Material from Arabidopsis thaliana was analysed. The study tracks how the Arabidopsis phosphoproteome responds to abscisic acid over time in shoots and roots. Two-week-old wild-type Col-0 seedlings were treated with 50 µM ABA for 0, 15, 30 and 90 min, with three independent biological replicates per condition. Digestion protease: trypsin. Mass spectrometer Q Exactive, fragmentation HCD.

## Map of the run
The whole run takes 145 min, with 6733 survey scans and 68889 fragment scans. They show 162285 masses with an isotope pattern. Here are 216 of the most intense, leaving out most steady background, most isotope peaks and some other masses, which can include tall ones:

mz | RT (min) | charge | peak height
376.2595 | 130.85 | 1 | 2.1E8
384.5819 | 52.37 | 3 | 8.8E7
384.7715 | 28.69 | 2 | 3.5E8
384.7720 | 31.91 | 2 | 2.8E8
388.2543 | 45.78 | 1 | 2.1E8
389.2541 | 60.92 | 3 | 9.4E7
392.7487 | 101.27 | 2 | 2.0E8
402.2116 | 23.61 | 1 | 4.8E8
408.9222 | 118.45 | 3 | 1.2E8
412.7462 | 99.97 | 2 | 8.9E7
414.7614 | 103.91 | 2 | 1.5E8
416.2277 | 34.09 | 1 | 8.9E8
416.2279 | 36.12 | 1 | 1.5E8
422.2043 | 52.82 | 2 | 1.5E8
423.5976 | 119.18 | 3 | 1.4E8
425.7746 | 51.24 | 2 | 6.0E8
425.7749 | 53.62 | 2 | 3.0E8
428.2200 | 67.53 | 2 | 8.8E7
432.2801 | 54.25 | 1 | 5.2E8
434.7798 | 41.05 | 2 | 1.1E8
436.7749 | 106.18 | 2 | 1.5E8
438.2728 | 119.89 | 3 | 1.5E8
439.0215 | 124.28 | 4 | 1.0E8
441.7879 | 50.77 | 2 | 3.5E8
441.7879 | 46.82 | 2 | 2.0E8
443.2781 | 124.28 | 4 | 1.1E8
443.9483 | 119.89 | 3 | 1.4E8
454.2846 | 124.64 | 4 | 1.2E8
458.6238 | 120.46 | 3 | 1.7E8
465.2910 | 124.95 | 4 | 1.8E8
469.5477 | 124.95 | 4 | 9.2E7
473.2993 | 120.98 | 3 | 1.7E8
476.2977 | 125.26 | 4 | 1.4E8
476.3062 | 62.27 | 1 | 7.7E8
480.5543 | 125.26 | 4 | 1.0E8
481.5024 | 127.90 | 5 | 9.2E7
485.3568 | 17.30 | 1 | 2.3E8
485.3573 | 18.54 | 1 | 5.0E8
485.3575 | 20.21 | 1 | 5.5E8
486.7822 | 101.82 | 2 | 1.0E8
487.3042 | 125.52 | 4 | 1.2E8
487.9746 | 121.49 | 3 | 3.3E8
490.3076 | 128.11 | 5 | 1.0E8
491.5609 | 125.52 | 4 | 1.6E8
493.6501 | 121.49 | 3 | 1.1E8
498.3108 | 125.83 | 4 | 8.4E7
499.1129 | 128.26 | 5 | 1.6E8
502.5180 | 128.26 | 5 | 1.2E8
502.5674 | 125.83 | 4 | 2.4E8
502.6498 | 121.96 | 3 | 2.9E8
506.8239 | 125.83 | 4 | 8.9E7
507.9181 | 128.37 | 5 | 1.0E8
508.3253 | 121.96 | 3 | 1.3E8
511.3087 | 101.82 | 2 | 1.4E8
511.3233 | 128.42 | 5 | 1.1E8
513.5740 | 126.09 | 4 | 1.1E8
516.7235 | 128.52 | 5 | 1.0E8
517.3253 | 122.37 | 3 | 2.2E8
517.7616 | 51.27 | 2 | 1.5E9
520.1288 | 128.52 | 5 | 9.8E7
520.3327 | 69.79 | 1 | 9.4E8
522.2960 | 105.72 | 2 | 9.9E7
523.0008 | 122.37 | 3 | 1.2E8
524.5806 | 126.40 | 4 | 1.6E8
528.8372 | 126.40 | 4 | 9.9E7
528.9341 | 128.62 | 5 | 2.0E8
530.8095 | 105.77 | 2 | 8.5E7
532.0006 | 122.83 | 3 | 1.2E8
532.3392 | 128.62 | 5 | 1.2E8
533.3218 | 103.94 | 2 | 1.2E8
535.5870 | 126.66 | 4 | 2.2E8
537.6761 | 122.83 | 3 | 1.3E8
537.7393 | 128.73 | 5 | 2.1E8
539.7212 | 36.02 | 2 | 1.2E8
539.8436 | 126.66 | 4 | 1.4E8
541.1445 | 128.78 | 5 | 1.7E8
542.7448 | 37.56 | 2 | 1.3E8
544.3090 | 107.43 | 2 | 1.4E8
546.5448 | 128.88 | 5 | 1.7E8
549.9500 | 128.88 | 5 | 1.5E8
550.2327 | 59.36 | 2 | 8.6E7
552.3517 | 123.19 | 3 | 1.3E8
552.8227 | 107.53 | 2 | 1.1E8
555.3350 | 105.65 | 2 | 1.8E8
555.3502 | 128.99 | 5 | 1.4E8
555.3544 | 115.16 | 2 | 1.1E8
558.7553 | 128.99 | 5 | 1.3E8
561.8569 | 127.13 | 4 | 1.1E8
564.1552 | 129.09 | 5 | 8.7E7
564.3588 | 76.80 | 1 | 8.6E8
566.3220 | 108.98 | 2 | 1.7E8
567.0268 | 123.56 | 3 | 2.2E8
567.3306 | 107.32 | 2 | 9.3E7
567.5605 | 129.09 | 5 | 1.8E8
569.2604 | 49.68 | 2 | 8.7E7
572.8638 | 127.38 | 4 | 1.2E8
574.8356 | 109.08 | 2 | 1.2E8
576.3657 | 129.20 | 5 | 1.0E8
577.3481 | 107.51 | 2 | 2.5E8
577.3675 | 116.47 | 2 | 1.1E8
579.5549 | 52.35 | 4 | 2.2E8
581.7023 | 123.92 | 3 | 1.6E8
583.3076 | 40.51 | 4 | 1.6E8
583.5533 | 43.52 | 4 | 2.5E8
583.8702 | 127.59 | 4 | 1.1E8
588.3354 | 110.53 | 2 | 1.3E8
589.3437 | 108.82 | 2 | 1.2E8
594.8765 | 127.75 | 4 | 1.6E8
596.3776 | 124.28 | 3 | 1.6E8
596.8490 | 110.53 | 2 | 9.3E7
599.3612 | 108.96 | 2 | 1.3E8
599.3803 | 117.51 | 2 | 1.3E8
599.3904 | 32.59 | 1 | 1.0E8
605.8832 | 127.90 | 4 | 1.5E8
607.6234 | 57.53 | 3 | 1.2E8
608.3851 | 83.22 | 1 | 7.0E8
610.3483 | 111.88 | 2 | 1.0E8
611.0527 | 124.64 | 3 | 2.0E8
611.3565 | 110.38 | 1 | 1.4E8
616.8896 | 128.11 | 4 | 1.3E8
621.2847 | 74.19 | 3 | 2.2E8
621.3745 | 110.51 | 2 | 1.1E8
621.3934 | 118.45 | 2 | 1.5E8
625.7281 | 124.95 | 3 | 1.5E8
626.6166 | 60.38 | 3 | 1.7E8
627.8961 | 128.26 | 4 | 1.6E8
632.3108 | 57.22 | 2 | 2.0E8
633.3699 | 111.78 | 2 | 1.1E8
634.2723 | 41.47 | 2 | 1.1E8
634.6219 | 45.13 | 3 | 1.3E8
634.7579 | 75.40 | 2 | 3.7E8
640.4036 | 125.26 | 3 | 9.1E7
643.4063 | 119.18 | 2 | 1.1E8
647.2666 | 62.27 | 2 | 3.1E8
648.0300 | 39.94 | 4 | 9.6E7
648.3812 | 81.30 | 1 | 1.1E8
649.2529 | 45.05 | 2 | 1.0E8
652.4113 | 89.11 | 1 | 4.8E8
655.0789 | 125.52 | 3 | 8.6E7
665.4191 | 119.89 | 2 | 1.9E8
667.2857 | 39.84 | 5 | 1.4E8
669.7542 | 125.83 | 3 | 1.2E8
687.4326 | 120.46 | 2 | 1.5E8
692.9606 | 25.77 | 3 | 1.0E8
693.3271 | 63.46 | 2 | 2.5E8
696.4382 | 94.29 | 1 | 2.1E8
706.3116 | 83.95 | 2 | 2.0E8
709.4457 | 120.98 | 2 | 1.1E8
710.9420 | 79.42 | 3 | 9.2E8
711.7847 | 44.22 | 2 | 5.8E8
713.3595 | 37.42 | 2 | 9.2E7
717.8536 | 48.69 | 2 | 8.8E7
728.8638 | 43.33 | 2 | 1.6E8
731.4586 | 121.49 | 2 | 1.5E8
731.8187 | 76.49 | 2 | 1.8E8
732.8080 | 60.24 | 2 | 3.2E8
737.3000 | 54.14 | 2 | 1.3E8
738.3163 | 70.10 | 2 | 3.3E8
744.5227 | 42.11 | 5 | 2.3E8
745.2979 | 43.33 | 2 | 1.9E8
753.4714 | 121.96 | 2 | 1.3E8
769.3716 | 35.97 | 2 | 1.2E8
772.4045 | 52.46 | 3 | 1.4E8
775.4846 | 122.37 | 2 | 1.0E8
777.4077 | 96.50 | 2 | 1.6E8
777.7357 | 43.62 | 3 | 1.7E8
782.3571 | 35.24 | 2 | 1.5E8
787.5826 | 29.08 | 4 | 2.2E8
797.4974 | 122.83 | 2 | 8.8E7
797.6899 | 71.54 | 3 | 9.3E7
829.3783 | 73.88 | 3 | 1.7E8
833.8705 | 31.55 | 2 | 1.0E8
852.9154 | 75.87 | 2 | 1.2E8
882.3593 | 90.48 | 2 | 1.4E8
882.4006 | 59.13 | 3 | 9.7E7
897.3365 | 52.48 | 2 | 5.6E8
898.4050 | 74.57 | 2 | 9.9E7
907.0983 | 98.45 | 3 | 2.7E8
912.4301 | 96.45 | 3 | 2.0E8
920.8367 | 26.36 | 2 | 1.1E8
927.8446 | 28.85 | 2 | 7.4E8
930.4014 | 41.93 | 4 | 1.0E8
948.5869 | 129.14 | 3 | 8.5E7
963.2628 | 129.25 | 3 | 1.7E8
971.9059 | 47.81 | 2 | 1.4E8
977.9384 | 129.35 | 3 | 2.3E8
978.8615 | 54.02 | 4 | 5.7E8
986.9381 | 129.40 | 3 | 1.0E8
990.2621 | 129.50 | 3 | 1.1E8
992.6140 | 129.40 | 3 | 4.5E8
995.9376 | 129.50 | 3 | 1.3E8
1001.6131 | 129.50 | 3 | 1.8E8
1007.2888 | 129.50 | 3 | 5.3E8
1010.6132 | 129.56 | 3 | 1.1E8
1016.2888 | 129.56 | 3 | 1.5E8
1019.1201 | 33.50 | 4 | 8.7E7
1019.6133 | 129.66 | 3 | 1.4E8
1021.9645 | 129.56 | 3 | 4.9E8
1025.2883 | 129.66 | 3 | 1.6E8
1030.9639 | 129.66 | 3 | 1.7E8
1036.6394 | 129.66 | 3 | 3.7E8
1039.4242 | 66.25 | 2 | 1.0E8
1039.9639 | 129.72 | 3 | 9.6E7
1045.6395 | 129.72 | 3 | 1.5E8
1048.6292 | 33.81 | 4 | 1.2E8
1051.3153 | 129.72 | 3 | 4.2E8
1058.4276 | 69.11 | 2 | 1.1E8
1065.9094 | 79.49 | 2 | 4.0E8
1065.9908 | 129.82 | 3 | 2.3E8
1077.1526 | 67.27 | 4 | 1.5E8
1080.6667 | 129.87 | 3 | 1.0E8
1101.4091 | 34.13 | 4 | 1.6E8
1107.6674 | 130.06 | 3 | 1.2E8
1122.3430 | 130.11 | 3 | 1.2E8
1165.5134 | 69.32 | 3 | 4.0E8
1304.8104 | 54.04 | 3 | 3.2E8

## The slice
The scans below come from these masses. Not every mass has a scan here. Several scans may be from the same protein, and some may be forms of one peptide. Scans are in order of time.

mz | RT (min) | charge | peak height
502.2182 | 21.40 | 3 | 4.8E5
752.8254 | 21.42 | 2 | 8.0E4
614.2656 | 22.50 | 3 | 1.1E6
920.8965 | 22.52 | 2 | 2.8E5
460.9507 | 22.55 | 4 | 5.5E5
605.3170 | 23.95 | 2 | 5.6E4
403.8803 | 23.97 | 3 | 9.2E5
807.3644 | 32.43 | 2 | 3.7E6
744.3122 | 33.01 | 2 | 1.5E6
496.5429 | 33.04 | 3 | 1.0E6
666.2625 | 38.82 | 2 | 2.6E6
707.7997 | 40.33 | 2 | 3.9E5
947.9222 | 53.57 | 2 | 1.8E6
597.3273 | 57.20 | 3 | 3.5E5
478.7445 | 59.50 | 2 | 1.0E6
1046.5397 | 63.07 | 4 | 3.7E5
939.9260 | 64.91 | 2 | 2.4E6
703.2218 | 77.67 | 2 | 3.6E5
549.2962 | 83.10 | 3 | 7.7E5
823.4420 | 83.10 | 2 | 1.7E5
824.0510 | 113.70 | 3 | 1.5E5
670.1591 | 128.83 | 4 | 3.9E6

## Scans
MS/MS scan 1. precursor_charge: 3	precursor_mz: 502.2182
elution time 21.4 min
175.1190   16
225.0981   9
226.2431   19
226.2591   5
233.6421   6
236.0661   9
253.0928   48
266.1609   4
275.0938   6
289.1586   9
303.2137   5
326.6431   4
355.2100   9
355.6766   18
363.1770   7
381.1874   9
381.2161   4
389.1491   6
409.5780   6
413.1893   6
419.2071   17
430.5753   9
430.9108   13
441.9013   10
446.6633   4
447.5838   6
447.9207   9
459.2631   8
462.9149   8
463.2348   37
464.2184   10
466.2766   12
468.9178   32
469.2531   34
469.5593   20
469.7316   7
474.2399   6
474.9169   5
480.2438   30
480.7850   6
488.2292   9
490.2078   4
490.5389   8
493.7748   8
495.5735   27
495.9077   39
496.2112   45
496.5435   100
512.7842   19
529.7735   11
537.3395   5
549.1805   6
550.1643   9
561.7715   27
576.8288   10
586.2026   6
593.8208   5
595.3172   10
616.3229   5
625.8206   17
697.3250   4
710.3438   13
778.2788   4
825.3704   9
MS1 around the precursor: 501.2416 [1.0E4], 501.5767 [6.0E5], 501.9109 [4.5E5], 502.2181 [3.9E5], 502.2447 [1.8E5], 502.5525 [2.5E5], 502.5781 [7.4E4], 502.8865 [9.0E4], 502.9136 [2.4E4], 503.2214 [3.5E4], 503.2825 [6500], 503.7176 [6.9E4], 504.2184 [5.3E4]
Assignments: 175.1190 y1 +R; 303.2137 y2 +K; 466.2766 y3 +Y; 233.6421 y3^2; 595.3172 y4 +E; 710.3438 y5 +D; 355.6766 y5^2; 825.3704 y6 +D; 413.1893 y6^2; 469.7316 y7^2 +L; 289.1586 y4-H2O^2; 549.1805 b4-H2O; 550.1643 b4-NH3; 275.0938 b4-H2O^2; 697.3250 b6-H3PO4; 778.2788 b6-NH3; 389.1491 b6-H2O^2; 446.6633 b7-H2O^2; 469.5593 precursor-H3PO4^3; 496.2112 precursor-H2O^3; 496.5435 precursor-NH3^3
Top hit: QRS(ph)DLDDEYKR (very strong, 99%)
From: At2g44200/F6E13.34 (At2g44200, O64855)

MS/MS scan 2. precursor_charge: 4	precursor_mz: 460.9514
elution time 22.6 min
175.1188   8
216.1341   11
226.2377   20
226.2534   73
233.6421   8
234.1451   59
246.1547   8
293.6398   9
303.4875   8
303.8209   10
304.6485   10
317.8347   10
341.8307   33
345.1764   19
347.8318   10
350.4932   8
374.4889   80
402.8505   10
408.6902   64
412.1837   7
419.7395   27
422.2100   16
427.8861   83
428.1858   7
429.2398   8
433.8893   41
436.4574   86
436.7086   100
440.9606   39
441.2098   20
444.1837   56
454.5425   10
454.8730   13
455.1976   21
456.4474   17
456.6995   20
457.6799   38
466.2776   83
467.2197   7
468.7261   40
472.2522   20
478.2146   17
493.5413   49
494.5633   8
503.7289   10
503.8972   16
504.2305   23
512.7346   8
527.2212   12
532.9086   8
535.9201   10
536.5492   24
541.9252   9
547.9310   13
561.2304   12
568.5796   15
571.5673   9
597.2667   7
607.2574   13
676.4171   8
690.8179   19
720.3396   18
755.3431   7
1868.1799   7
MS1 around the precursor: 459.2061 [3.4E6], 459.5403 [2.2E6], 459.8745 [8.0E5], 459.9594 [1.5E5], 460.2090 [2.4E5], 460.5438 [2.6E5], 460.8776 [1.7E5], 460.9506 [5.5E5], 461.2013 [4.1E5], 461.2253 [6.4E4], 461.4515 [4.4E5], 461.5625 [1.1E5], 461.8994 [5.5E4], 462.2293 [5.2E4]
Assignments: 234.1451 y2 +SK; 478.2146 y4 +DE; 607.2574 y5 +E; 720.3396 y6 +L; 568.5796 y13^3; 293.6398 b4^2; 561.2304 b8^2; 374.4889 b8^3; 412.1837 b9^3 +L; 455.1976 b10^3 +E; 493.5413 b11^3 +D; 536.5492 b12^3 +E; 216.1341 y2-H2O; 345.1764 y3-H2O; 690.8179 b11-H3PO4^2; 755.3431 b12-H3PO4^2; 436.4574 precursor-H3PO4^4; 456.4474 precursor-H2O^4; 456.6995 precursor-NH3^4; 436.7086 precursor-H3PO4^4 isotope
Top hit: HYERPRS(ph)DLEDESK (very strong, 98%)
From: At2g44200/F6E13.34 (At2g44200, O64855)

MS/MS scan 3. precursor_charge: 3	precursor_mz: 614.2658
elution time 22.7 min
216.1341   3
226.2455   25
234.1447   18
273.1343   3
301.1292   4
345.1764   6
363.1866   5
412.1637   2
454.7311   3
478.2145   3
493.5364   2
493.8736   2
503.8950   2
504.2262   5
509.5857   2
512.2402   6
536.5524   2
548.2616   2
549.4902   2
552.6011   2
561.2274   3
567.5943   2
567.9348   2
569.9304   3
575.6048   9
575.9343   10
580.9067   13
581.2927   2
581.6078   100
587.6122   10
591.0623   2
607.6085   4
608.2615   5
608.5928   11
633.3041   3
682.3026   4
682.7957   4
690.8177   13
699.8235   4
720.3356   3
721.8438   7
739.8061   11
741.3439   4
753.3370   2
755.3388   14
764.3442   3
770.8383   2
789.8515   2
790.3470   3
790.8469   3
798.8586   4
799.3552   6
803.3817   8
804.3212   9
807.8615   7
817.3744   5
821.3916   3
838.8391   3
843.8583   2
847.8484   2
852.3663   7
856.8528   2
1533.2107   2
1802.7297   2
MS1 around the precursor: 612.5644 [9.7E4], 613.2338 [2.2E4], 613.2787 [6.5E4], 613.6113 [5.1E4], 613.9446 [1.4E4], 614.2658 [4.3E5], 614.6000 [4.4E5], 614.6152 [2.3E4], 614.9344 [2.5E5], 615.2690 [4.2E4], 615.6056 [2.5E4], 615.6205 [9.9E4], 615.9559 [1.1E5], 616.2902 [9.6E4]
Same neutral mass as scan 2, at another charge and at about the same time. The peaks in common include that scan's b8^2, y2, y4 and y6.
Assignments: 234.1447 y2 +SK; 363.1866 y3 +E; 478.2145 y4 +D; 720.3356 y6 +LE; 770.8383 y12^2; 852.3663 y13^2 +Y; 301.1292 b2 +HY; 561.2274 b8^2; 682.3026 b10^2 +LE; 739.8061 b11^2 +D; 804.3212 b12^2 +E; 847.8484 b13^2 +S; 216.1341 y2-H2O; 345.1764 y3-H2O; 721.8438 y12-H3PO4^2; 803.3817 y13-H3PO4^2; 843.8583 y13-NH3^2; 412.1637 b3-H2O; 454.7311 b7-H3PO4^2; 512.2402 b8-H3PO4^2; 633.3041 b10-H3PO4^2; 690.8177 b11-H3PO4^2; 755.3388 b12-H3PO4^2; 798.8586 b13-H3PO4^2; 838.8391 b13-H2O^2; 273.1343 a2; 581.6078 precursor-H3PO4^3; 608.2615 precursor-H2O^3; 608.5928 precursor-NH3^3; 799.3552 b13-H3PO4^2 isotope
Top hit: HYERPRS(ph)DLEDESK (very strong, 99%)
From: At2g44200/F6E13.34 (At2g44200, O64855)

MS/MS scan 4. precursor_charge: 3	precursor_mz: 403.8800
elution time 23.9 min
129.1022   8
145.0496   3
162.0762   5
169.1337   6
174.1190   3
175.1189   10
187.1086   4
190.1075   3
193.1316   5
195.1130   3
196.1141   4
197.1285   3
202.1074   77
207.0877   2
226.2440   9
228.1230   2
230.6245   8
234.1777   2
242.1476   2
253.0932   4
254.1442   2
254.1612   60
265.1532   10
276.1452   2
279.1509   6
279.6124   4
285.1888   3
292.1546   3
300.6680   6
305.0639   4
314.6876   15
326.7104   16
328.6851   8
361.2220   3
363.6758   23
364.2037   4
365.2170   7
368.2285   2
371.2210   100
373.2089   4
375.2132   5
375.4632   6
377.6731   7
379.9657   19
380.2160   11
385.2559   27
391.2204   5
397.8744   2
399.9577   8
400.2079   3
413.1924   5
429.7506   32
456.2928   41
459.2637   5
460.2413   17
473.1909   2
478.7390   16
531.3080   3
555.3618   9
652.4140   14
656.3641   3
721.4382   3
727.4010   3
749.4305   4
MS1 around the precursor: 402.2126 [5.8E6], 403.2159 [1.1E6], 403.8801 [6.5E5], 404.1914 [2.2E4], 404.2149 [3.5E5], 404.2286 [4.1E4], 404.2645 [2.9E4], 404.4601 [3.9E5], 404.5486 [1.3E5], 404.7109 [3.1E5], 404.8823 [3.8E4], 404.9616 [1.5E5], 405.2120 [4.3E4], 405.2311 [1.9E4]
Assignments: 175.1189 y1 +R; 385.2559 y3 +PL; 193.1316 y3^2; 456.2928 y4 +A; 555.3618 y5 +V; 652.4140 y6 +P; 326.7104 y6^2; 478.7390 y8^2 +HS(ph); 254.1612 b2 +RP; 391.2204 b3 +H; 196.1141 b3^2; 279.6124 b4^2 +S(ph); 377.6731 b6^2 +PV; 413.1924 b7^2 +A; 368.2285 y3-NH3; 721.4382 y7-H3PO4; 361.2220 y7-H3PO4^2; 429.7506 y8-H3PO4^2; 373.2089 b3-H2O; 187.1086 b3-H2O^2; 460.2413 b4-H3PO4; 230.6245 b4-H3PO4^2; 279.1509 b5-H3PO4^2; 656.3641 b6-H3PO4; 328.6851 b6-H3PO4^2; 727.4010 b7-H3PO4; 364.2037 b7-H3PO4^2; 371.2210 precursor-H3PO4^3; 397.8744 precursor-H2O^3; 169.1337 internal PV-CO; 197.1285 internal PV; 305.0639 internal HS(ph); 365.2170 internal PVAP
Top hit: RPHS(ph)PVAPLR (very strong, 99%)
From: F13M7.22 protein (F13M7.22, Q9MAS8)

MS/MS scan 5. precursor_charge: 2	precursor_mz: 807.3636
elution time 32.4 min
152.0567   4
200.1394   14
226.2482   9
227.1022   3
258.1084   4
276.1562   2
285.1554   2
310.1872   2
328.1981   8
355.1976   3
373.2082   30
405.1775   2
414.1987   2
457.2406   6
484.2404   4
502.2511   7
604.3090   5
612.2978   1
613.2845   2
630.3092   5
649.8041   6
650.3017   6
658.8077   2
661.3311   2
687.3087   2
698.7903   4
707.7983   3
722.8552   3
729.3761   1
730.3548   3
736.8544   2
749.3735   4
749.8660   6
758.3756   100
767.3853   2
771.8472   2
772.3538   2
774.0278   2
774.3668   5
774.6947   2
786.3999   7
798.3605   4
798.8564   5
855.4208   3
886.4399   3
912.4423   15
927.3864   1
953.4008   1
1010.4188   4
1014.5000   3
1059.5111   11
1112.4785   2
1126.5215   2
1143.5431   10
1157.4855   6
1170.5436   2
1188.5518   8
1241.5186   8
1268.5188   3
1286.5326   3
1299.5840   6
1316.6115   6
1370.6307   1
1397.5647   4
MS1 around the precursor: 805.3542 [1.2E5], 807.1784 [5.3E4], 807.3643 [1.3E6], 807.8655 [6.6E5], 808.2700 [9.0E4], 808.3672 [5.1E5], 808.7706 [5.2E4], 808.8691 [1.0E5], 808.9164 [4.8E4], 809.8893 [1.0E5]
Assignments: 276.1562 y2 +EK; 373.2082 y3 +P; 502.2511 y4 +E; 630.3092 y5 +Q; 729.3761 y6 +V; 786.3999 y7 +G; 953.4008 y8 +S(ph); 1010.4188 y9 +G; 1157.4855 y10 +F; 1286.5326 y11 +E; 707.7983 y12^2 +Q; 771.8472 y13^2 +K; 200.1394 b2 +AK; 328.1981 b3 +Q; 457.2406 b4 +E; 604.3090 b5 +F; 661.3311 b6 +G; 1112.4785 b10; 1241.5186 b11 +E; 355.1976 y3-H2O; 484.2404 y4-H2O; 612.2978 y5-H2O; 613.2845 y5-NH3; 855.4208 y8-H3PO4; 912.4423 y9-H3PO4; 1059.5111 y10-H3PO4; 1188.5518 y11-H3PO4; 1268.5188 y11-H2O; 1316.6115 y12-H3PO4; 1397.5647 y12-NH3; 658.8077 y12-H3PO4^2; 698.7903 y12-H2O^2; 722.8552 y13-H3PO4^2; 310.1872 b3-H2O; 730.3548 b7-H3PO4; 886.4399 b9-H3PO4; 1014.5000 b10-H3PO4; 1143.5431 b11-H3PO4; 758.3756 precursor-H3PO4^2; 798.3605 precursor-H2O^2; 798.8564 precursor-NH3^2; 227.1022 internal EP; 258.1084 internal QE; 285.1554 internal GVQ; 405.1775 internal QEF; 414.1987 internal GVQE; 772.3538 y13^2 isotope
Top hit: AKQEFGS(ph)GVQEPEK (very strong, 99%)
From: Probable inactive receptor kinase At5g58300 (At5g58300, Q9LVM0)

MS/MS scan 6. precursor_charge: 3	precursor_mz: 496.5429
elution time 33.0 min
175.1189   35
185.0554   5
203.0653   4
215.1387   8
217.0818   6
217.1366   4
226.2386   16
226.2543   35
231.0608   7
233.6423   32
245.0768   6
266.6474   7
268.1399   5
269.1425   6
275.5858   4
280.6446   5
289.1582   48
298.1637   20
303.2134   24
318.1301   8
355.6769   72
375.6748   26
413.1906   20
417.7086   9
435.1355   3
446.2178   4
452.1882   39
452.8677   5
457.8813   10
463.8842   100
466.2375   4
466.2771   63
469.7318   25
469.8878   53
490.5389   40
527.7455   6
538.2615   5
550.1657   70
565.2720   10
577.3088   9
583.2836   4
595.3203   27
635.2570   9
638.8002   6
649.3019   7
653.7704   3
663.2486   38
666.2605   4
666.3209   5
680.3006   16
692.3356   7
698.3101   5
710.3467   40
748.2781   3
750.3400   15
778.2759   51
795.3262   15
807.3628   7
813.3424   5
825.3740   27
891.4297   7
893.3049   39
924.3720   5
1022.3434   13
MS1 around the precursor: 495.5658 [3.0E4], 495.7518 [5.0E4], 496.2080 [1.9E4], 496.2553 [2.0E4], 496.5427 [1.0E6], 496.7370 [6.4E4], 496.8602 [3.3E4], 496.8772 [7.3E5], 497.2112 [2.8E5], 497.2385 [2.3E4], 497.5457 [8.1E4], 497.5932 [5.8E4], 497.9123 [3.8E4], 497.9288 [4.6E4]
Compared with scan 1, this peptide measures about 17.03 Da lighter. Recurring here: scan 1's y3, y3^2, y4, y5, y5^2, y6, y6^2 and y7^2.
Assignments: 175.1189 y1 +R; 303.2134 y2 +K; 466.2771 y3 +Y; 233.6423 y3^2; 595.3203 y4 +E; 298.1637 y4^2; 710.3467 y5 +D; 355.6769 y5^2; 825.3740 y6 +D; 413.1906 y6^2; 469.7318 y7^2 +L; 268.1399 b2 +(pyro)-QR; 435.1355 b3 +S(ph); 550.1657 b4 +D; 275.5858 b4^2; 663.2486 b5 +L; 778.2759 b6 +D; 893.3049 b7 +D; 1022.3434 b8 +E; 577.3088 y4-H2O; 289.1582 y4-H2O^2; 692.3356 y5-H2O; 807.3628 y6-H2O; 452.1882 b4-H3PO4; 565.2720 b5-H3PO4; 680.3006 b6-H3PO4; 795.3262 b7-H3PO4; 924.3720 b8-H3PO4; 635.2570 a5; 463.8842 precursor-H3PO4^3; 490.5389 precursor-H2O^3; 203.0653 internal DD-CO; 217.0818 internal DE-CO; 231.0608 internal DD; 245.0768 internal DE
Top hit: (pyro)-QRS(ph)DLDDEYKR (very strong, 99%)
From: At2g44200/F6E13.34 (At2g44200, O64855)

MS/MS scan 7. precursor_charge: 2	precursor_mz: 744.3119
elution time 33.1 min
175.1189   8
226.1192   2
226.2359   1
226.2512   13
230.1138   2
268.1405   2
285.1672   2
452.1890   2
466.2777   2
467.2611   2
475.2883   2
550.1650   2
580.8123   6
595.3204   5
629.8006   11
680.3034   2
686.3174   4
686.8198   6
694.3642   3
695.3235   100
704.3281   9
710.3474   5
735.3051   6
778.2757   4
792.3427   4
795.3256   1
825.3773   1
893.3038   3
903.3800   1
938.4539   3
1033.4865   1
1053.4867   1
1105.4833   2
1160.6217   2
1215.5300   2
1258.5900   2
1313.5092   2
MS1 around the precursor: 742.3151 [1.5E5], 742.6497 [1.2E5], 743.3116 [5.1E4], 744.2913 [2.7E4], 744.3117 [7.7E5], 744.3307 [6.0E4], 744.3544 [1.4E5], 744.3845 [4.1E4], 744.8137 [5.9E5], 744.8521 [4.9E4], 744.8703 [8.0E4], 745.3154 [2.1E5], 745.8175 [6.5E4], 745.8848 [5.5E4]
Same neutral mass as scan 6, at another charge and at about the same time. Shared peaks include scan 6's b4, b6, b7, y1, y3, y4, y5 and y6.
Assignments: 175.1189 y1 +R; 466.2777 y3 +YK; 595.3204 y4 +E; 710.3474 y5 +D; 825.3773 y6 +D; 938.4539 y7 +L; 1053.4867 y8 +D; 268.1405 b2 +(pyro)-QR; 550.1650 b4 +S(ph)D; 778.2757 b6 +LD; 893.3038 b7 +D; 1313.5092 b10 +EYK; 452.1890 b4-H3PO4; 680.3034 b6-H3PO4; 795.3256 b7-H3PO4; 1215.5300 b10-H3PO4; 695.3235 precursor-H3PO4^2; 735.3051 precursor-H2O^2
Top hit: (pyro)-QRS(ph)DLDDEYKR (very strong, 99%)
From: At2g44200/F6E13.34 (At2g44200, O64855)

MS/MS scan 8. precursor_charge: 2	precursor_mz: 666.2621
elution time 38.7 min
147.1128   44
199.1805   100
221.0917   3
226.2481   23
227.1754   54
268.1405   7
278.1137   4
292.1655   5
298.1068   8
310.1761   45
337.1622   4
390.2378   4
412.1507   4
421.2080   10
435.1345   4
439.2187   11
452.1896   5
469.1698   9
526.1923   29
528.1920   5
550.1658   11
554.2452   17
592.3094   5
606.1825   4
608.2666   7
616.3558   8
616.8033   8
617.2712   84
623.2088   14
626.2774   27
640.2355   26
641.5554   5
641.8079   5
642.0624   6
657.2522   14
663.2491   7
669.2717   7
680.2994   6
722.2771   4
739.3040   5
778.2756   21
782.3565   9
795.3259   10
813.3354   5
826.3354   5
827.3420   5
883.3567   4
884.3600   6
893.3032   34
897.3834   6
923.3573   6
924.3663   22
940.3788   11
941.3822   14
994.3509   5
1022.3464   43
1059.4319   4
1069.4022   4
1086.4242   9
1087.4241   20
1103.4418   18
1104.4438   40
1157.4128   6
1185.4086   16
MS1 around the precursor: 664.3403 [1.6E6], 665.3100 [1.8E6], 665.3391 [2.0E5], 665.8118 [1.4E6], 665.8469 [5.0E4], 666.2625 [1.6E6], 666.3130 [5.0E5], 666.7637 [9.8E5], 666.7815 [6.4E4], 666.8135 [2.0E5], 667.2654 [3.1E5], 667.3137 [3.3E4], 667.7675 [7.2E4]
Against scan 6, the neutral mass is about 156.10 Da lighter. Recurring here: scan 6's b2, b3, b4, b5, b6, b7 and b8. Shifted by that mass: scan 6's y2 to 147.1128 (y1 here), y3 to 310.1761 (y2 here), y4 to 439.2187 (y3 here), y5 to 554.2452 (y4 here), y6 to 669.2717 (y5 here).
Assignments: 147.1128 y1 +K; 310.1761 y2 +Y; 439.2187 y3 +E; 554.2452 y4 +D; 669.2717 y5 +D; 782.3565 y6 +L; 897.3834 y7 +D; 268.1405 b2 +(pyro)-QR; 435.1345 b3 +S(ph); 550.1658 b4 +D; 663.2491 b5 +L; 778.2756 b6 +D; 893.3032 b7 +D; 1022.3464 b8 +E; 1185.4086 b9 +Y; 292.1655 y2-H2O; 421.2080 y3-H2O; 337.1622 b3-H3PO4; 452.1896 b4-H3PO4; 680.2994 b6-H3PO4; 795.3259 b7-H3PO4; 924.3663 b8-H3PO4; 1087.4241 b9-H3PO4; 994.3509 a8; 1157.4128 a9; 617.2712 precursor-H3PO4^2; 657.2522 precursor-H2O^2
Top hit: (pyro)-QRS(ph)DLDDEYK (very strong, 99%)
From: At2g44200/F6E13.34 (At2g44200, O64855)

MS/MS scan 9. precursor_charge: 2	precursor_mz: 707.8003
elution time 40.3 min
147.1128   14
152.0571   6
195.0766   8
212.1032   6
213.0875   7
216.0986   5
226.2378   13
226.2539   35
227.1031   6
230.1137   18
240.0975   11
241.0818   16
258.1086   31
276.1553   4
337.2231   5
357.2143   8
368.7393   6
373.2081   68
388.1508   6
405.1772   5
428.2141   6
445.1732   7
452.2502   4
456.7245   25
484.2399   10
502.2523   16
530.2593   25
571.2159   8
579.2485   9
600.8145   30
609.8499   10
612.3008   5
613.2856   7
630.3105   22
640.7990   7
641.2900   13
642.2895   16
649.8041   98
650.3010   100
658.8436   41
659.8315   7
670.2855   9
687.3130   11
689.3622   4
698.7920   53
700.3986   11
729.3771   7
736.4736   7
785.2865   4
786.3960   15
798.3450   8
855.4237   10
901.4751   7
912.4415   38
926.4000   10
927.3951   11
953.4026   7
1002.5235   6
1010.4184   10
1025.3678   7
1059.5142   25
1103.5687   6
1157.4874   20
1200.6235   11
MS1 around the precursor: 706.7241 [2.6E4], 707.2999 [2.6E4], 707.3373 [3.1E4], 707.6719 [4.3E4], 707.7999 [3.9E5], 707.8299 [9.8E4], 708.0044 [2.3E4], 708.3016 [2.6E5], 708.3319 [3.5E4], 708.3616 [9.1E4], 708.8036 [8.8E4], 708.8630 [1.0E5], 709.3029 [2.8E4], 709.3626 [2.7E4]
Compared with scan 5, this peptide measures about 199.13 Da lighter. The peaks in common include that scan's y3, y4, y5, y6, y7, y8, y9 and y10. Shifted by that mass: that scan's b4 to 258.1086 (b2 here), b5 to 405.1772 (b3 here).
Assignments: 147.1128 y1 +K; 276.1553 y2 +E; 373.2081 y3 +P; 502.2523 y4 +E; 630.3105 y5 +Q; 729.3771 y6 +V; 786.3960 y7 +G; 953.4026 y8 +S(ph); 1010.4184 y9 +G; 1157.4874 y10 +F; 579.2485 y10^2; 258.1086 b2 +QE; 405.1772 b3 +F; 785.2865 b7; 484.2399 y4-H2O; 612.3008 y5-H2O; 613.2856 y5-NH3; 855.4237 y8-H3PO4; 428.2141 y8-H3PO4^2; 912.4415 y9-H3PO4; 456.7245 y9-H3PO4^2; 1059.5142 y10-H3PO4; 530.2593 y10-H3PO4^2; 240.0975 b2-H2O; 241.0818 b2-NH3; 388.1508 b3-NH3; 445.1732 b4-NH3; 687.3130 b7-H3PO4; 1025.3678 b9-NH3; 230.1137 a2; 698.7920 precursor-H2O^2; 227.1031 internal EP
Top hit: QEFGS(ph)GVQEPEK (very strong, 99%)
From: Probable inactive receptor kinase At5g58300 (At5g58300, Q9LVM0)

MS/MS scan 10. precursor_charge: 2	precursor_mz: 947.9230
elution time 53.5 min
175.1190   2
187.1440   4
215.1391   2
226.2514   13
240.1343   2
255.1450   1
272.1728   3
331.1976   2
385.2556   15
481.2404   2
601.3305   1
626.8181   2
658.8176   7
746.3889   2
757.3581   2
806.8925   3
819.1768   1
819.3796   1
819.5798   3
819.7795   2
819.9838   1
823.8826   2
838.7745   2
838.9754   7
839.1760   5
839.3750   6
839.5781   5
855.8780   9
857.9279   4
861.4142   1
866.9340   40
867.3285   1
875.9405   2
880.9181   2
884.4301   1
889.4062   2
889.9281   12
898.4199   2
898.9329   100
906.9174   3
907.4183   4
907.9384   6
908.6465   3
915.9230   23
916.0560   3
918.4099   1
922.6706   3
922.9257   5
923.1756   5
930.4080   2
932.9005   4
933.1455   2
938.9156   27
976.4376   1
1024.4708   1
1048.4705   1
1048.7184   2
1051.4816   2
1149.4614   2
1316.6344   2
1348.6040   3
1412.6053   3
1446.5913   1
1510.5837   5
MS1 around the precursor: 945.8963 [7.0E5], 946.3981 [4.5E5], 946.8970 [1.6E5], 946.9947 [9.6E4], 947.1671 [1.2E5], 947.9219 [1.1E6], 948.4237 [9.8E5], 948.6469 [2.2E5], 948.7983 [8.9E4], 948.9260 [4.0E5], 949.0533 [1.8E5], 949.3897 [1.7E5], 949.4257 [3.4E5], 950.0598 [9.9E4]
Assignments: 175.1190 y1 +R; 272.1728 y2 +P; 385.2556 y3 +L; 746.3889 y6 +M(ox)VD; 861.4142 y7 +D; 976.4376 y8 +D; 1316.6344 y11 +PSR; 658.8176 y11^2; 855.8780 y14^2 +VQS(ph); 1149.4614 b10; 1510.5837 b13 +M(ox)VD; 255.1450 y2-NH3; 626.8181 y11-CH4SO^2; 757.3581 y13-H3PO4^2; 806.8925 y14-H3PO4^2; 823.8826 y14-CH4SO^2; 481.2404 b5-H3PO4; 1051.4816 b10-H3PO4; 1412.6053 b13-H3PO4; 1446.5913 b13-CH4SO; 898.9329 precursor-H3PO4^2; 915.9230 precursor-CH4SO^2; 938.9156 precursor-H2O^2
Top hit: SPVQS(ph)PSRDDM(ox)VDLPR (very strong, 99%)
From: Probable inactive receptor kinase At5g58300 (At5g58300, Q9LVM0)

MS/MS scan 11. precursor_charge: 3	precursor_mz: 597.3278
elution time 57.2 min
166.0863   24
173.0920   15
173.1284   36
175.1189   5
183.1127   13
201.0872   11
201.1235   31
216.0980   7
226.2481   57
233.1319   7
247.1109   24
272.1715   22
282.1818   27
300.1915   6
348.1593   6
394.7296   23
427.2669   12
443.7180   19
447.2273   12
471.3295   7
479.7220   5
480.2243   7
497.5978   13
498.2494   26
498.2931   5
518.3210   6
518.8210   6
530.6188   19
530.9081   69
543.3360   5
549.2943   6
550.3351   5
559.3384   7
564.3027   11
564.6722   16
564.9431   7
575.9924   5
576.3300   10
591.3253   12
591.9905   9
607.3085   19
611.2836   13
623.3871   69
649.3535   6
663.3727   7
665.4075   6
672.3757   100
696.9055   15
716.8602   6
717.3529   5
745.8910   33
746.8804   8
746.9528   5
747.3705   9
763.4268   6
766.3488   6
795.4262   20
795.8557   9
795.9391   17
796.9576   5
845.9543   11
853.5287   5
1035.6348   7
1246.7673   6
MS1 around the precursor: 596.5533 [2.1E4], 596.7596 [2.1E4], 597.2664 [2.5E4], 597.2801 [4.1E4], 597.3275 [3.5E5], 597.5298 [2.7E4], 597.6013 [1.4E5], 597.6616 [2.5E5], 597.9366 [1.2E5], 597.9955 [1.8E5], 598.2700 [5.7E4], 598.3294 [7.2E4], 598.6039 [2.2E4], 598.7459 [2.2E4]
Assignments: 471.3295 y4; 853.5287 y7 +PER; 427.2669 y7^2; 672.3757 y11^2; 745.8910 y12^2 +M(ox); 497.5978 y12^3; 795.4262 y13^2 +V; 530.6188 y13^3; 845.9543 y14^2 +T; 564.3027 y14^3; 201.1235 b2 +VT; 300.1915 b3 +V; 447.2273 b4 +M(ox); 1035.6348 y9-H3PO4; 518.3210 y9-H3PO4^2; 623.3871 y11-H3PO4^2; 663.3727 y11-H2O^2; 696.9055 y12-H3PO4^2; 763.4268 y13-CH4SO^2; 796.9576 y14-H3PO4^2; 183.1127 b2-H2O; 282.1818 b3-H2O; 173.1284 a2; 564.6722 precursor-H3PO4^3; 575.9924 precursor-CH4SO^3; 591.3253 precursor-H2O^3; 247.1109 internal VM(ox); 348.1593 internal TVM(ox); 518.8210 y9-H3PO4^2 isotope; 576.3300 precursor-CH4SO^3 isotope
Top hit: VTVM(ox)PIIS(ph)PERPVKK (very strong, 99%)
From: Protein STRUBBELIG-RECEPTOR FAMILY 3 (SRF3, Q6R2K3)

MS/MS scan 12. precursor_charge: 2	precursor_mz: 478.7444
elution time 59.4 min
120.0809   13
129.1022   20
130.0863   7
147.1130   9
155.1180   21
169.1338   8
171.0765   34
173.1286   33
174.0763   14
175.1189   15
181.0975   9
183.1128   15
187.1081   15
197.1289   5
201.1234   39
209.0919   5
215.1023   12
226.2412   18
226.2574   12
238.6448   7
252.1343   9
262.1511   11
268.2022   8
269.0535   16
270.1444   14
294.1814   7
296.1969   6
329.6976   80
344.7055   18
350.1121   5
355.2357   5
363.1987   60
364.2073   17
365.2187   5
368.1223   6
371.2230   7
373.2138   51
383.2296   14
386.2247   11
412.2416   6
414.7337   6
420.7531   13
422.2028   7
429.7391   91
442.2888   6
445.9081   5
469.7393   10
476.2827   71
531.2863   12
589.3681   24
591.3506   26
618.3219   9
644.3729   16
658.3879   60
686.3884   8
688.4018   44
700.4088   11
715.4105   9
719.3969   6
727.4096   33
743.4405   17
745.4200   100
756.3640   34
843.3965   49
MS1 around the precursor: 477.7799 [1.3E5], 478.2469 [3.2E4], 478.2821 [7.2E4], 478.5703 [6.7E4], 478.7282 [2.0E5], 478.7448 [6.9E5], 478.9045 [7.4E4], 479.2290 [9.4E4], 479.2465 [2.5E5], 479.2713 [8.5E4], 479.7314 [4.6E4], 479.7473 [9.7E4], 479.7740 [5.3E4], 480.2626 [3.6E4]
Assignments: 175.1189 y1 +R; 262.1511 y2 +S; 363.1987 y3 +T; 476.2827 y4 +L; 238.6448 y4^2; 589.3681 y5 +L; 756.3640 y6 +S(ph); 843.3965 y7 +S; 422.2028 y7^2; 201.1234 b2 +IS; 368.1223 b3 +S(ph); 658.3879 y6-H3PO4; 329.6976 y6-H3PO4^2; 745.4200 y7-H3PO4; 373.2138 y7-H3PO4^2; 183.1128 b2-H2O; 270.1444 b3-H3PO4; 350.1121 b3-H2O; 383.2296 b4-H3PO4; 173.1286 a2; 469.7393 precursor-H2O^2
Top hit: ISS(ph)LLTSR (weak, 50%); ISS(ph)IITSR (weak, 50%)
From: Protein CHLORORESPIRATORY REDUCTION 7, chloroplastic (CRR7, Q9FL87) (or a close relative)

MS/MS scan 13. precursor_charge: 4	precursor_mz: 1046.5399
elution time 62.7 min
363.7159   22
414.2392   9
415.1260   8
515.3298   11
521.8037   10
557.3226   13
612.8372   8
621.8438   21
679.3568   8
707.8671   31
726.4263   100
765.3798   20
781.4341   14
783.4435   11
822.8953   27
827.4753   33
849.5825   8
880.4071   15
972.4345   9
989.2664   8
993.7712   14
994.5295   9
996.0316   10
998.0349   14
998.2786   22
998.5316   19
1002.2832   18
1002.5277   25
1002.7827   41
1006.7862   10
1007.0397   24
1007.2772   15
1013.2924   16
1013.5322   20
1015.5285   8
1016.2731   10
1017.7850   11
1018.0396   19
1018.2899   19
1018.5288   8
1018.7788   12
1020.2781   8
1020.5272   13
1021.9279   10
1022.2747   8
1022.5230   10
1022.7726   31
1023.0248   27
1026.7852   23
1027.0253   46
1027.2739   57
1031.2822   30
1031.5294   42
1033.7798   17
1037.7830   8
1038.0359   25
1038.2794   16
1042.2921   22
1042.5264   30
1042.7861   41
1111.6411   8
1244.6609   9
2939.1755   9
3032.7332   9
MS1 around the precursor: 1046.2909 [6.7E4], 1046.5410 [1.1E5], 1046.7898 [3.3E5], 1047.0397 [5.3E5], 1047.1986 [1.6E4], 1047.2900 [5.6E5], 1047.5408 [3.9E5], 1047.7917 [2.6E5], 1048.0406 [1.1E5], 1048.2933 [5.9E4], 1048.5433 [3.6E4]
Assignments: none
Top hit: no confident match

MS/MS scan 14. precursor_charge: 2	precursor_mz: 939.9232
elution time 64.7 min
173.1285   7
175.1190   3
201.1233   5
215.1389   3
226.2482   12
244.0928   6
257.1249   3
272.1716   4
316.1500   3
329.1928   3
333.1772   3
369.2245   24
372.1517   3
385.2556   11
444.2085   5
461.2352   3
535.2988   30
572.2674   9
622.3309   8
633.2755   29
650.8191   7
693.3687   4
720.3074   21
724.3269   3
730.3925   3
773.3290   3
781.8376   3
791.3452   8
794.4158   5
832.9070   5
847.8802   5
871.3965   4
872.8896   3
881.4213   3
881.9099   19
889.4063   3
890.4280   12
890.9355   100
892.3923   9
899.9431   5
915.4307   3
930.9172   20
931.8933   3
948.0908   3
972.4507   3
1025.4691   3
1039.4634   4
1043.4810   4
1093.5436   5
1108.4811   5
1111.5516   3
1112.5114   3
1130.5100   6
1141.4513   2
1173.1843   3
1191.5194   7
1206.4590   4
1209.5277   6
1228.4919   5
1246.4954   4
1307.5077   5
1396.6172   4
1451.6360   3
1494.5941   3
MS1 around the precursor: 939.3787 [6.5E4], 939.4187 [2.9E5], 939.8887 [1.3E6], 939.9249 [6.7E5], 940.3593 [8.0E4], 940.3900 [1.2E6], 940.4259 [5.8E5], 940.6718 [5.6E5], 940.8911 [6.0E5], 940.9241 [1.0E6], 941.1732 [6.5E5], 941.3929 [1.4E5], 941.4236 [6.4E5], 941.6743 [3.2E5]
Relative to scan 10, this peptide measures about 16.00 Da lighter. Shared peaks include that scan's y1, y2 and y3. Shifted by that mass, divided by the ion's charge: scan 10's b13 to 1494.5941, y6 to 730.3925, y11^2 to 650.8191, y14^2 to 847.8802.
Assignments: 175.1190 y1 +R; 272.1716 y2 +P; 385.2556 y3 +L; 730.3925 y6 +MVD; 650.8191 y11^2; 847.8802 y14^2 +VQS(ph); 1494.5941 b13; 1396.6172 b13-H3PO4; 890.9355 precursor-H3PO4^2; 930.9172 precursor-H2O^2
Top hit: SPVQS(ph)PSRDDMVDLPR (moderate, 70%); S(ph)PVQSPSRDDMVDLPR (very weak, 15%)
From: Probable inactive receptor kinase At5g58300 (At5g58300, Q9LVM0)

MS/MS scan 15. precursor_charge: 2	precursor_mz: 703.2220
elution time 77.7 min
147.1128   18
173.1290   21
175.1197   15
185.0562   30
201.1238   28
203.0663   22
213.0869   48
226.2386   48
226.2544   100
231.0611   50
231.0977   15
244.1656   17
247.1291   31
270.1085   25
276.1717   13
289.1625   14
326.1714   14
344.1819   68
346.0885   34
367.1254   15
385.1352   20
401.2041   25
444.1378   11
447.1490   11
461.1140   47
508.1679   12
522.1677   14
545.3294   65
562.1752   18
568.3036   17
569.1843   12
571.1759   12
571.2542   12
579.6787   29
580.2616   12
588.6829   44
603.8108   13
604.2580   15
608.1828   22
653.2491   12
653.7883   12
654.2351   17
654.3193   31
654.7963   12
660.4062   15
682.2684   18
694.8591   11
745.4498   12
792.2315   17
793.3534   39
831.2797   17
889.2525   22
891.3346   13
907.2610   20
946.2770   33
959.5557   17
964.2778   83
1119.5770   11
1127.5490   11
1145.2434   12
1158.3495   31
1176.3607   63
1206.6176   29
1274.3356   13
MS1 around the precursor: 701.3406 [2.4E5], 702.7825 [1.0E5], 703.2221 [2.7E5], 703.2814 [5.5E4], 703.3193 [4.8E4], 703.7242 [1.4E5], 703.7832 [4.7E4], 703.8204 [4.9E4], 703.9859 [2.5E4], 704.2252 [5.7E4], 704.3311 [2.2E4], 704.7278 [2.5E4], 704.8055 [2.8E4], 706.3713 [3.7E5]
Assignments: 247.1291 y2 +DL; 344.1819 y3 +P; 401.2041 y4 +G; 231.0611 b2 +DD; 346.0885 b3 +D; 461.1140 b4 +D; 608.1828 b5 +F; 1274.3356 b11; 326.1714 y3-H2O; 792.2315 b7-H3PO4; 907.2610 b8-H3PO4; 964.2778 b9-H3PO4; 1176.3607 b11-H3PO4; 203.0663 a2; 654.2351 precursor-H3PO4^2; 270.1085 internal DGP; 385.1352 internal DDGP
Top hit: DDDDFS(ph)DDGPDL (very strong, 99%)
From: GPN-loop GTPase 3 (C24_LOCUS17771, A0A5S9XS00)

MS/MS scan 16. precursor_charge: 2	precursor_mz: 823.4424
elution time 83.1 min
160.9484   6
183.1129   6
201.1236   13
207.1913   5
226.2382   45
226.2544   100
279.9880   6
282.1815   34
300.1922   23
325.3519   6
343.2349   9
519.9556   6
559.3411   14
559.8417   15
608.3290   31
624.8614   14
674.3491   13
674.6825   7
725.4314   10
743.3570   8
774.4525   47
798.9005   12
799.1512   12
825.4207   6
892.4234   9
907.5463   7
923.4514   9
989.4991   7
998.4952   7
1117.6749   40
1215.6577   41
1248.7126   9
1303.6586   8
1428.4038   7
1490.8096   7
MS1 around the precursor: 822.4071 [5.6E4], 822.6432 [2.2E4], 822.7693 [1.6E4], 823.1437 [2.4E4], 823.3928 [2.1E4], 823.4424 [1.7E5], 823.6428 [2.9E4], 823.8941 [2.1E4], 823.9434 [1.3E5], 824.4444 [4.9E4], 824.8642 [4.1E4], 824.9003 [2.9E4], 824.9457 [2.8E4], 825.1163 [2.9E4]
Assignments: 343.2349 y3 +PVK; 725.4314 y6 +PER; 892.4234 y7 +S(ph); 1215.6577 y10 +PII; 608.3290 y10^2; 201.1236 b2 +VT; 300.1922 b3 +V; 1303.6586 b11; 1117.6749 y10-H3PO4; 559.3411 y10-H3PO4^2; 1248.7126 y11-H3PO4; 624.8614 y11-H3PO4^2; 183.1129 b2-H2O; 282.1815 b3-H2O; 774.4525 precursor-H3PO4^2; 559.8417 y10-H3PO4^2 isotope
Top hit: VTVMPIIS(ph)PERPVK (very strong, 99%)
From: Protein STRUBBELIG-RECEPTOR FAMILY 3 (SRF3, Q6R2K3)

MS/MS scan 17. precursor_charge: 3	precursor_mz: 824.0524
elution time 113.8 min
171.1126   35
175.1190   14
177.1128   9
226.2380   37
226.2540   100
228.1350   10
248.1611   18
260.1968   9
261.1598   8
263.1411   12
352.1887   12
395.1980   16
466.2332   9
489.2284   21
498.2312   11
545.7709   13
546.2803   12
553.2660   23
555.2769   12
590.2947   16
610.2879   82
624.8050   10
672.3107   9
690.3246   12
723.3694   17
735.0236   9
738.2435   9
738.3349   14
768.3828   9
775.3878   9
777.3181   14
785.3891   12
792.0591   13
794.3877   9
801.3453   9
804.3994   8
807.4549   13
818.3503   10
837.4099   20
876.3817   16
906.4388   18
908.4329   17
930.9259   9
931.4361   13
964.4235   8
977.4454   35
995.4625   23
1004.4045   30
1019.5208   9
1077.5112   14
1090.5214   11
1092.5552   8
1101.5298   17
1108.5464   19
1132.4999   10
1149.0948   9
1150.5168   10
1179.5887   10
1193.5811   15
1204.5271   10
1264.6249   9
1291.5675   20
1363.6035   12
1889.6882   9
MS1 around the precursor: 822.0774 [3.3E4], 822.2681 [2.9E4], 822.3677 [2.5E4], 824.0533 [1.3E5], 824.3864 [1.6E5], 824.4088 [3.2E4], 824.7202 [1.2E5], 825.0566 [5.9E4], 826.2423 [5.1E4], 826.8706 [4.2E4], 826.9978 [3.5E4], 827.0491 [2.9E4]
Assignments: 248.1611 y2 +TK; 395.1980 y3 +M(ox); 466.2332 y4 +A; 553.2660 y5 +S; 610.2879 y6 +G; 723.3694 y7 +L; 837.4099 y8 +N; 1004.4045 y9 +S(ph); 1204.5271 y11 +SI; 1291.5675 y12 +S; 738.3349 y14^2 +LA; 1150.5168 y24^2; 171.1126 b2 +AV; 228.1350 b3 +G; 690.3246 b9; 908.4329 b11 +FA; 995.4625 b12 +S; 1108.5464 b13 +L; 1179.5887 b14 +A; 906.4388 y9-H3PO4; 1019.5208 y10-H3PO4; 1193.5811 y12-H3PO4; 1264.6249 y13-H3PO4; 768.3828 y16-H3PO4^2; 1101.5298 y24-H3PO4^2; 672.3107 b9-H2O; 977.4454 b12-H2O; 1090.5214 b13-H2O
Top hit: AVGGGGSGFFASLASSIS(ph)NLGSAM(ox)TK (very strong, 99%)
From: Oxysterol-binding protein-related protein 3B (ORP3B, Q9SR33)

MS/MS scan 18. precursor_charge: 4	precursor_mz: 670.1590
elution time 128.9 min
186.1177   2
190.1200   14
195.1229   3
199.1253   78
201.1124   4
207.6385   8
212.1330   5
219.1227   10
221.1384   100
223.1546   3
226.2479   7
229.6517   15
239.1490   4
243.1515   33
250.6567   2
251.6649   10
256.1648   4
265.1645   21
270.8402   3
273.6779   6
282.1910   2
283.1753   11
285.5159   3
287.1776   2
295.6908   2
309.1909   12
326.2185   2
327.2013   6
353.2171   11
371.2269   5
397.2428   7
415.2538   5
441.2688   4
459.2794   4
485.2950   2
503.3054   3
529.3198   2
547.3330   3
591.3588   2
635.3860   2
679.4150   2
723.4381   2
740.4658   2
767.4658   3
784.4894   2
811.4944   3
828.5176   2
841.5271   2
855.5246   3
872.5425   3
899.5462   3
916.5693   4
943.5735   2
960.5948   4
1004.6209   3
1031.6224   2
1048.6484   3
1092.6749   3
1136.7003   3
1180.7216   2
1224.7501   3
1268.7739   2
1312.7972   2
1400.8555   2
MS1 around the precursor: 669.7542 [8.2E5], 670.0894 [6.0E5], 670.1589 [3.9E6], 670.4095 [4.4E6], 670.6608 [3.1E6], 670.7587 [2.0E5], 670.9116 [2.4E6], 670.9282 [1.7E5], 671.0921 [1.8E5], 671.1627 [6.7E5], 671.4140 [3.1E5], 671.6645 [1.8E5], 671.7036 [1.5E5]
Assignments: none
Top hit: unknown

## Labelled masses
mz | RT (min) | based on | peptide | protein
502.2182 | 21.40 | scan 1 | QRS(ph)DLDDEYKR | At2g44200/F6E13.34 (O64855)
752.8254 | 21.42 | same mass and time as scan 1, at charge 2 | QRS(ph)DLDDEYKR | At2g44200/F6E13.34 (O64855)
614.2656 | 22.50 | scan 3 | HYERPRS(ph)DLEDESK | At2g44200/F6E13.34 (O64855)
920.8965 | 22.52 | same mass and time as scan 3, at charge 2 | HYERPRS(ph)DLEDESK | At2g44200/F6E13.34 (O64855)
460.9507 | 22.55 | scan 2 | HYERPRS(ph)DLEDESK | At2g44200/F6E13.34 (O64855)
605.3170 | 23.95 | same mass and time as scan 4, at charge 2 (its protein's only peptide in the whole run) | RPHS(ph)PVAPLR | F13M7.22 (rests on one peptide)
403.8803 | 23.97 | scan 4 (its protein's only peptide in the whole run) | RPHS(ph)PVAPLR | F13M7.22 (rests on one peptide)
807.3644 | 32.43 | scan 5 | AKQEFGS(ph)GVQEPEK | At5g58300
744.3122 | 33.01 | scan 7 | (pyro)-QRS(ph)DLDDEYKR | At2g44200/F6E13.34 (O64855)
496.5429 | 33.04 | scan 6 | (pyro)-QRS(ph)DLDDEYKR | At2g44200/F6E13.34 (O64855)
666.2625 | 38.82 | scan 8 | (pyro)-QRS(ph)DLDDEYK | At2g44200/F6E13.34 (O64855)
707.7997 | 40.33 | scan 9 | QEFGS(ph)GVQEPEK | At5g58300
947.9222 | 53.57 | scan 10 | SPVQS(ph)PSRDDM(ox)VDLPR | At5g58300
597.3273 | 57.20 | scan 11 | VTVM(ox)PIIS(ph)PERPVKK | SRF3
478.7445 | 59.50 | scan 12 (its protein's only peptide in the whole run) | ISS(ph)LLTSR (I or L uncertain) | CRR7 (or a close relative) (rests on one peptide)
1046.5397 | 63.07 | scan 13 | no label | -
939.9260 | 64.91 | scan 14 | SPVQS(ph)PSRDDMVDLPR (site uncertain) | At5g58300
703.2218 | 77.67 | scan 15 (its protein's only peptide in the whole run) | DDDDFS(ph)DDGPDL | GPN-loop GTPase 3 (A0A5S9XS00) (rests on one peptide)
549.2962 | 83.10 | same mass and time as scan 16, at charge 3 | VTVMPIIS(ph)PERPVK | SRF3
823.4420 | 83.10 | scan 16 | VTVMPIIS(ph)PERPVK | SRF3
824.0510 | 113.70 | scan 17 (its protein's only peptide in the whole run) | AVGGGGSGFFASLASSIS(ph)NLGSAM(ox)TK | ORP3B (rests on one peptide)
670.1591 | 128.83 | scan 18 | no label | -

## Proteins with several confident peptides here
- Scans 1, 2, 3, 6, 7 and 8: 3 peptides of At2g44200/F6E13.34 (At2g44200, O64855). These scans cover residues 228-241 and 316-326 of its 493 residues.
- Scans 5, 9, 10 and 14: 3 peptides of Probable inactive receptor kinase At5g58300 (At5g58300, Q9LVM0). These scans cover residues 325-338 and 554-569 of its 654 residues.
- Scans 11 and 16: 2 peptides of Protein STRUBBELIG-RECEPTOR FAMILY 3 (SRF3, Q6R2K3). These scans cover residues 445-459 of its 776 residues.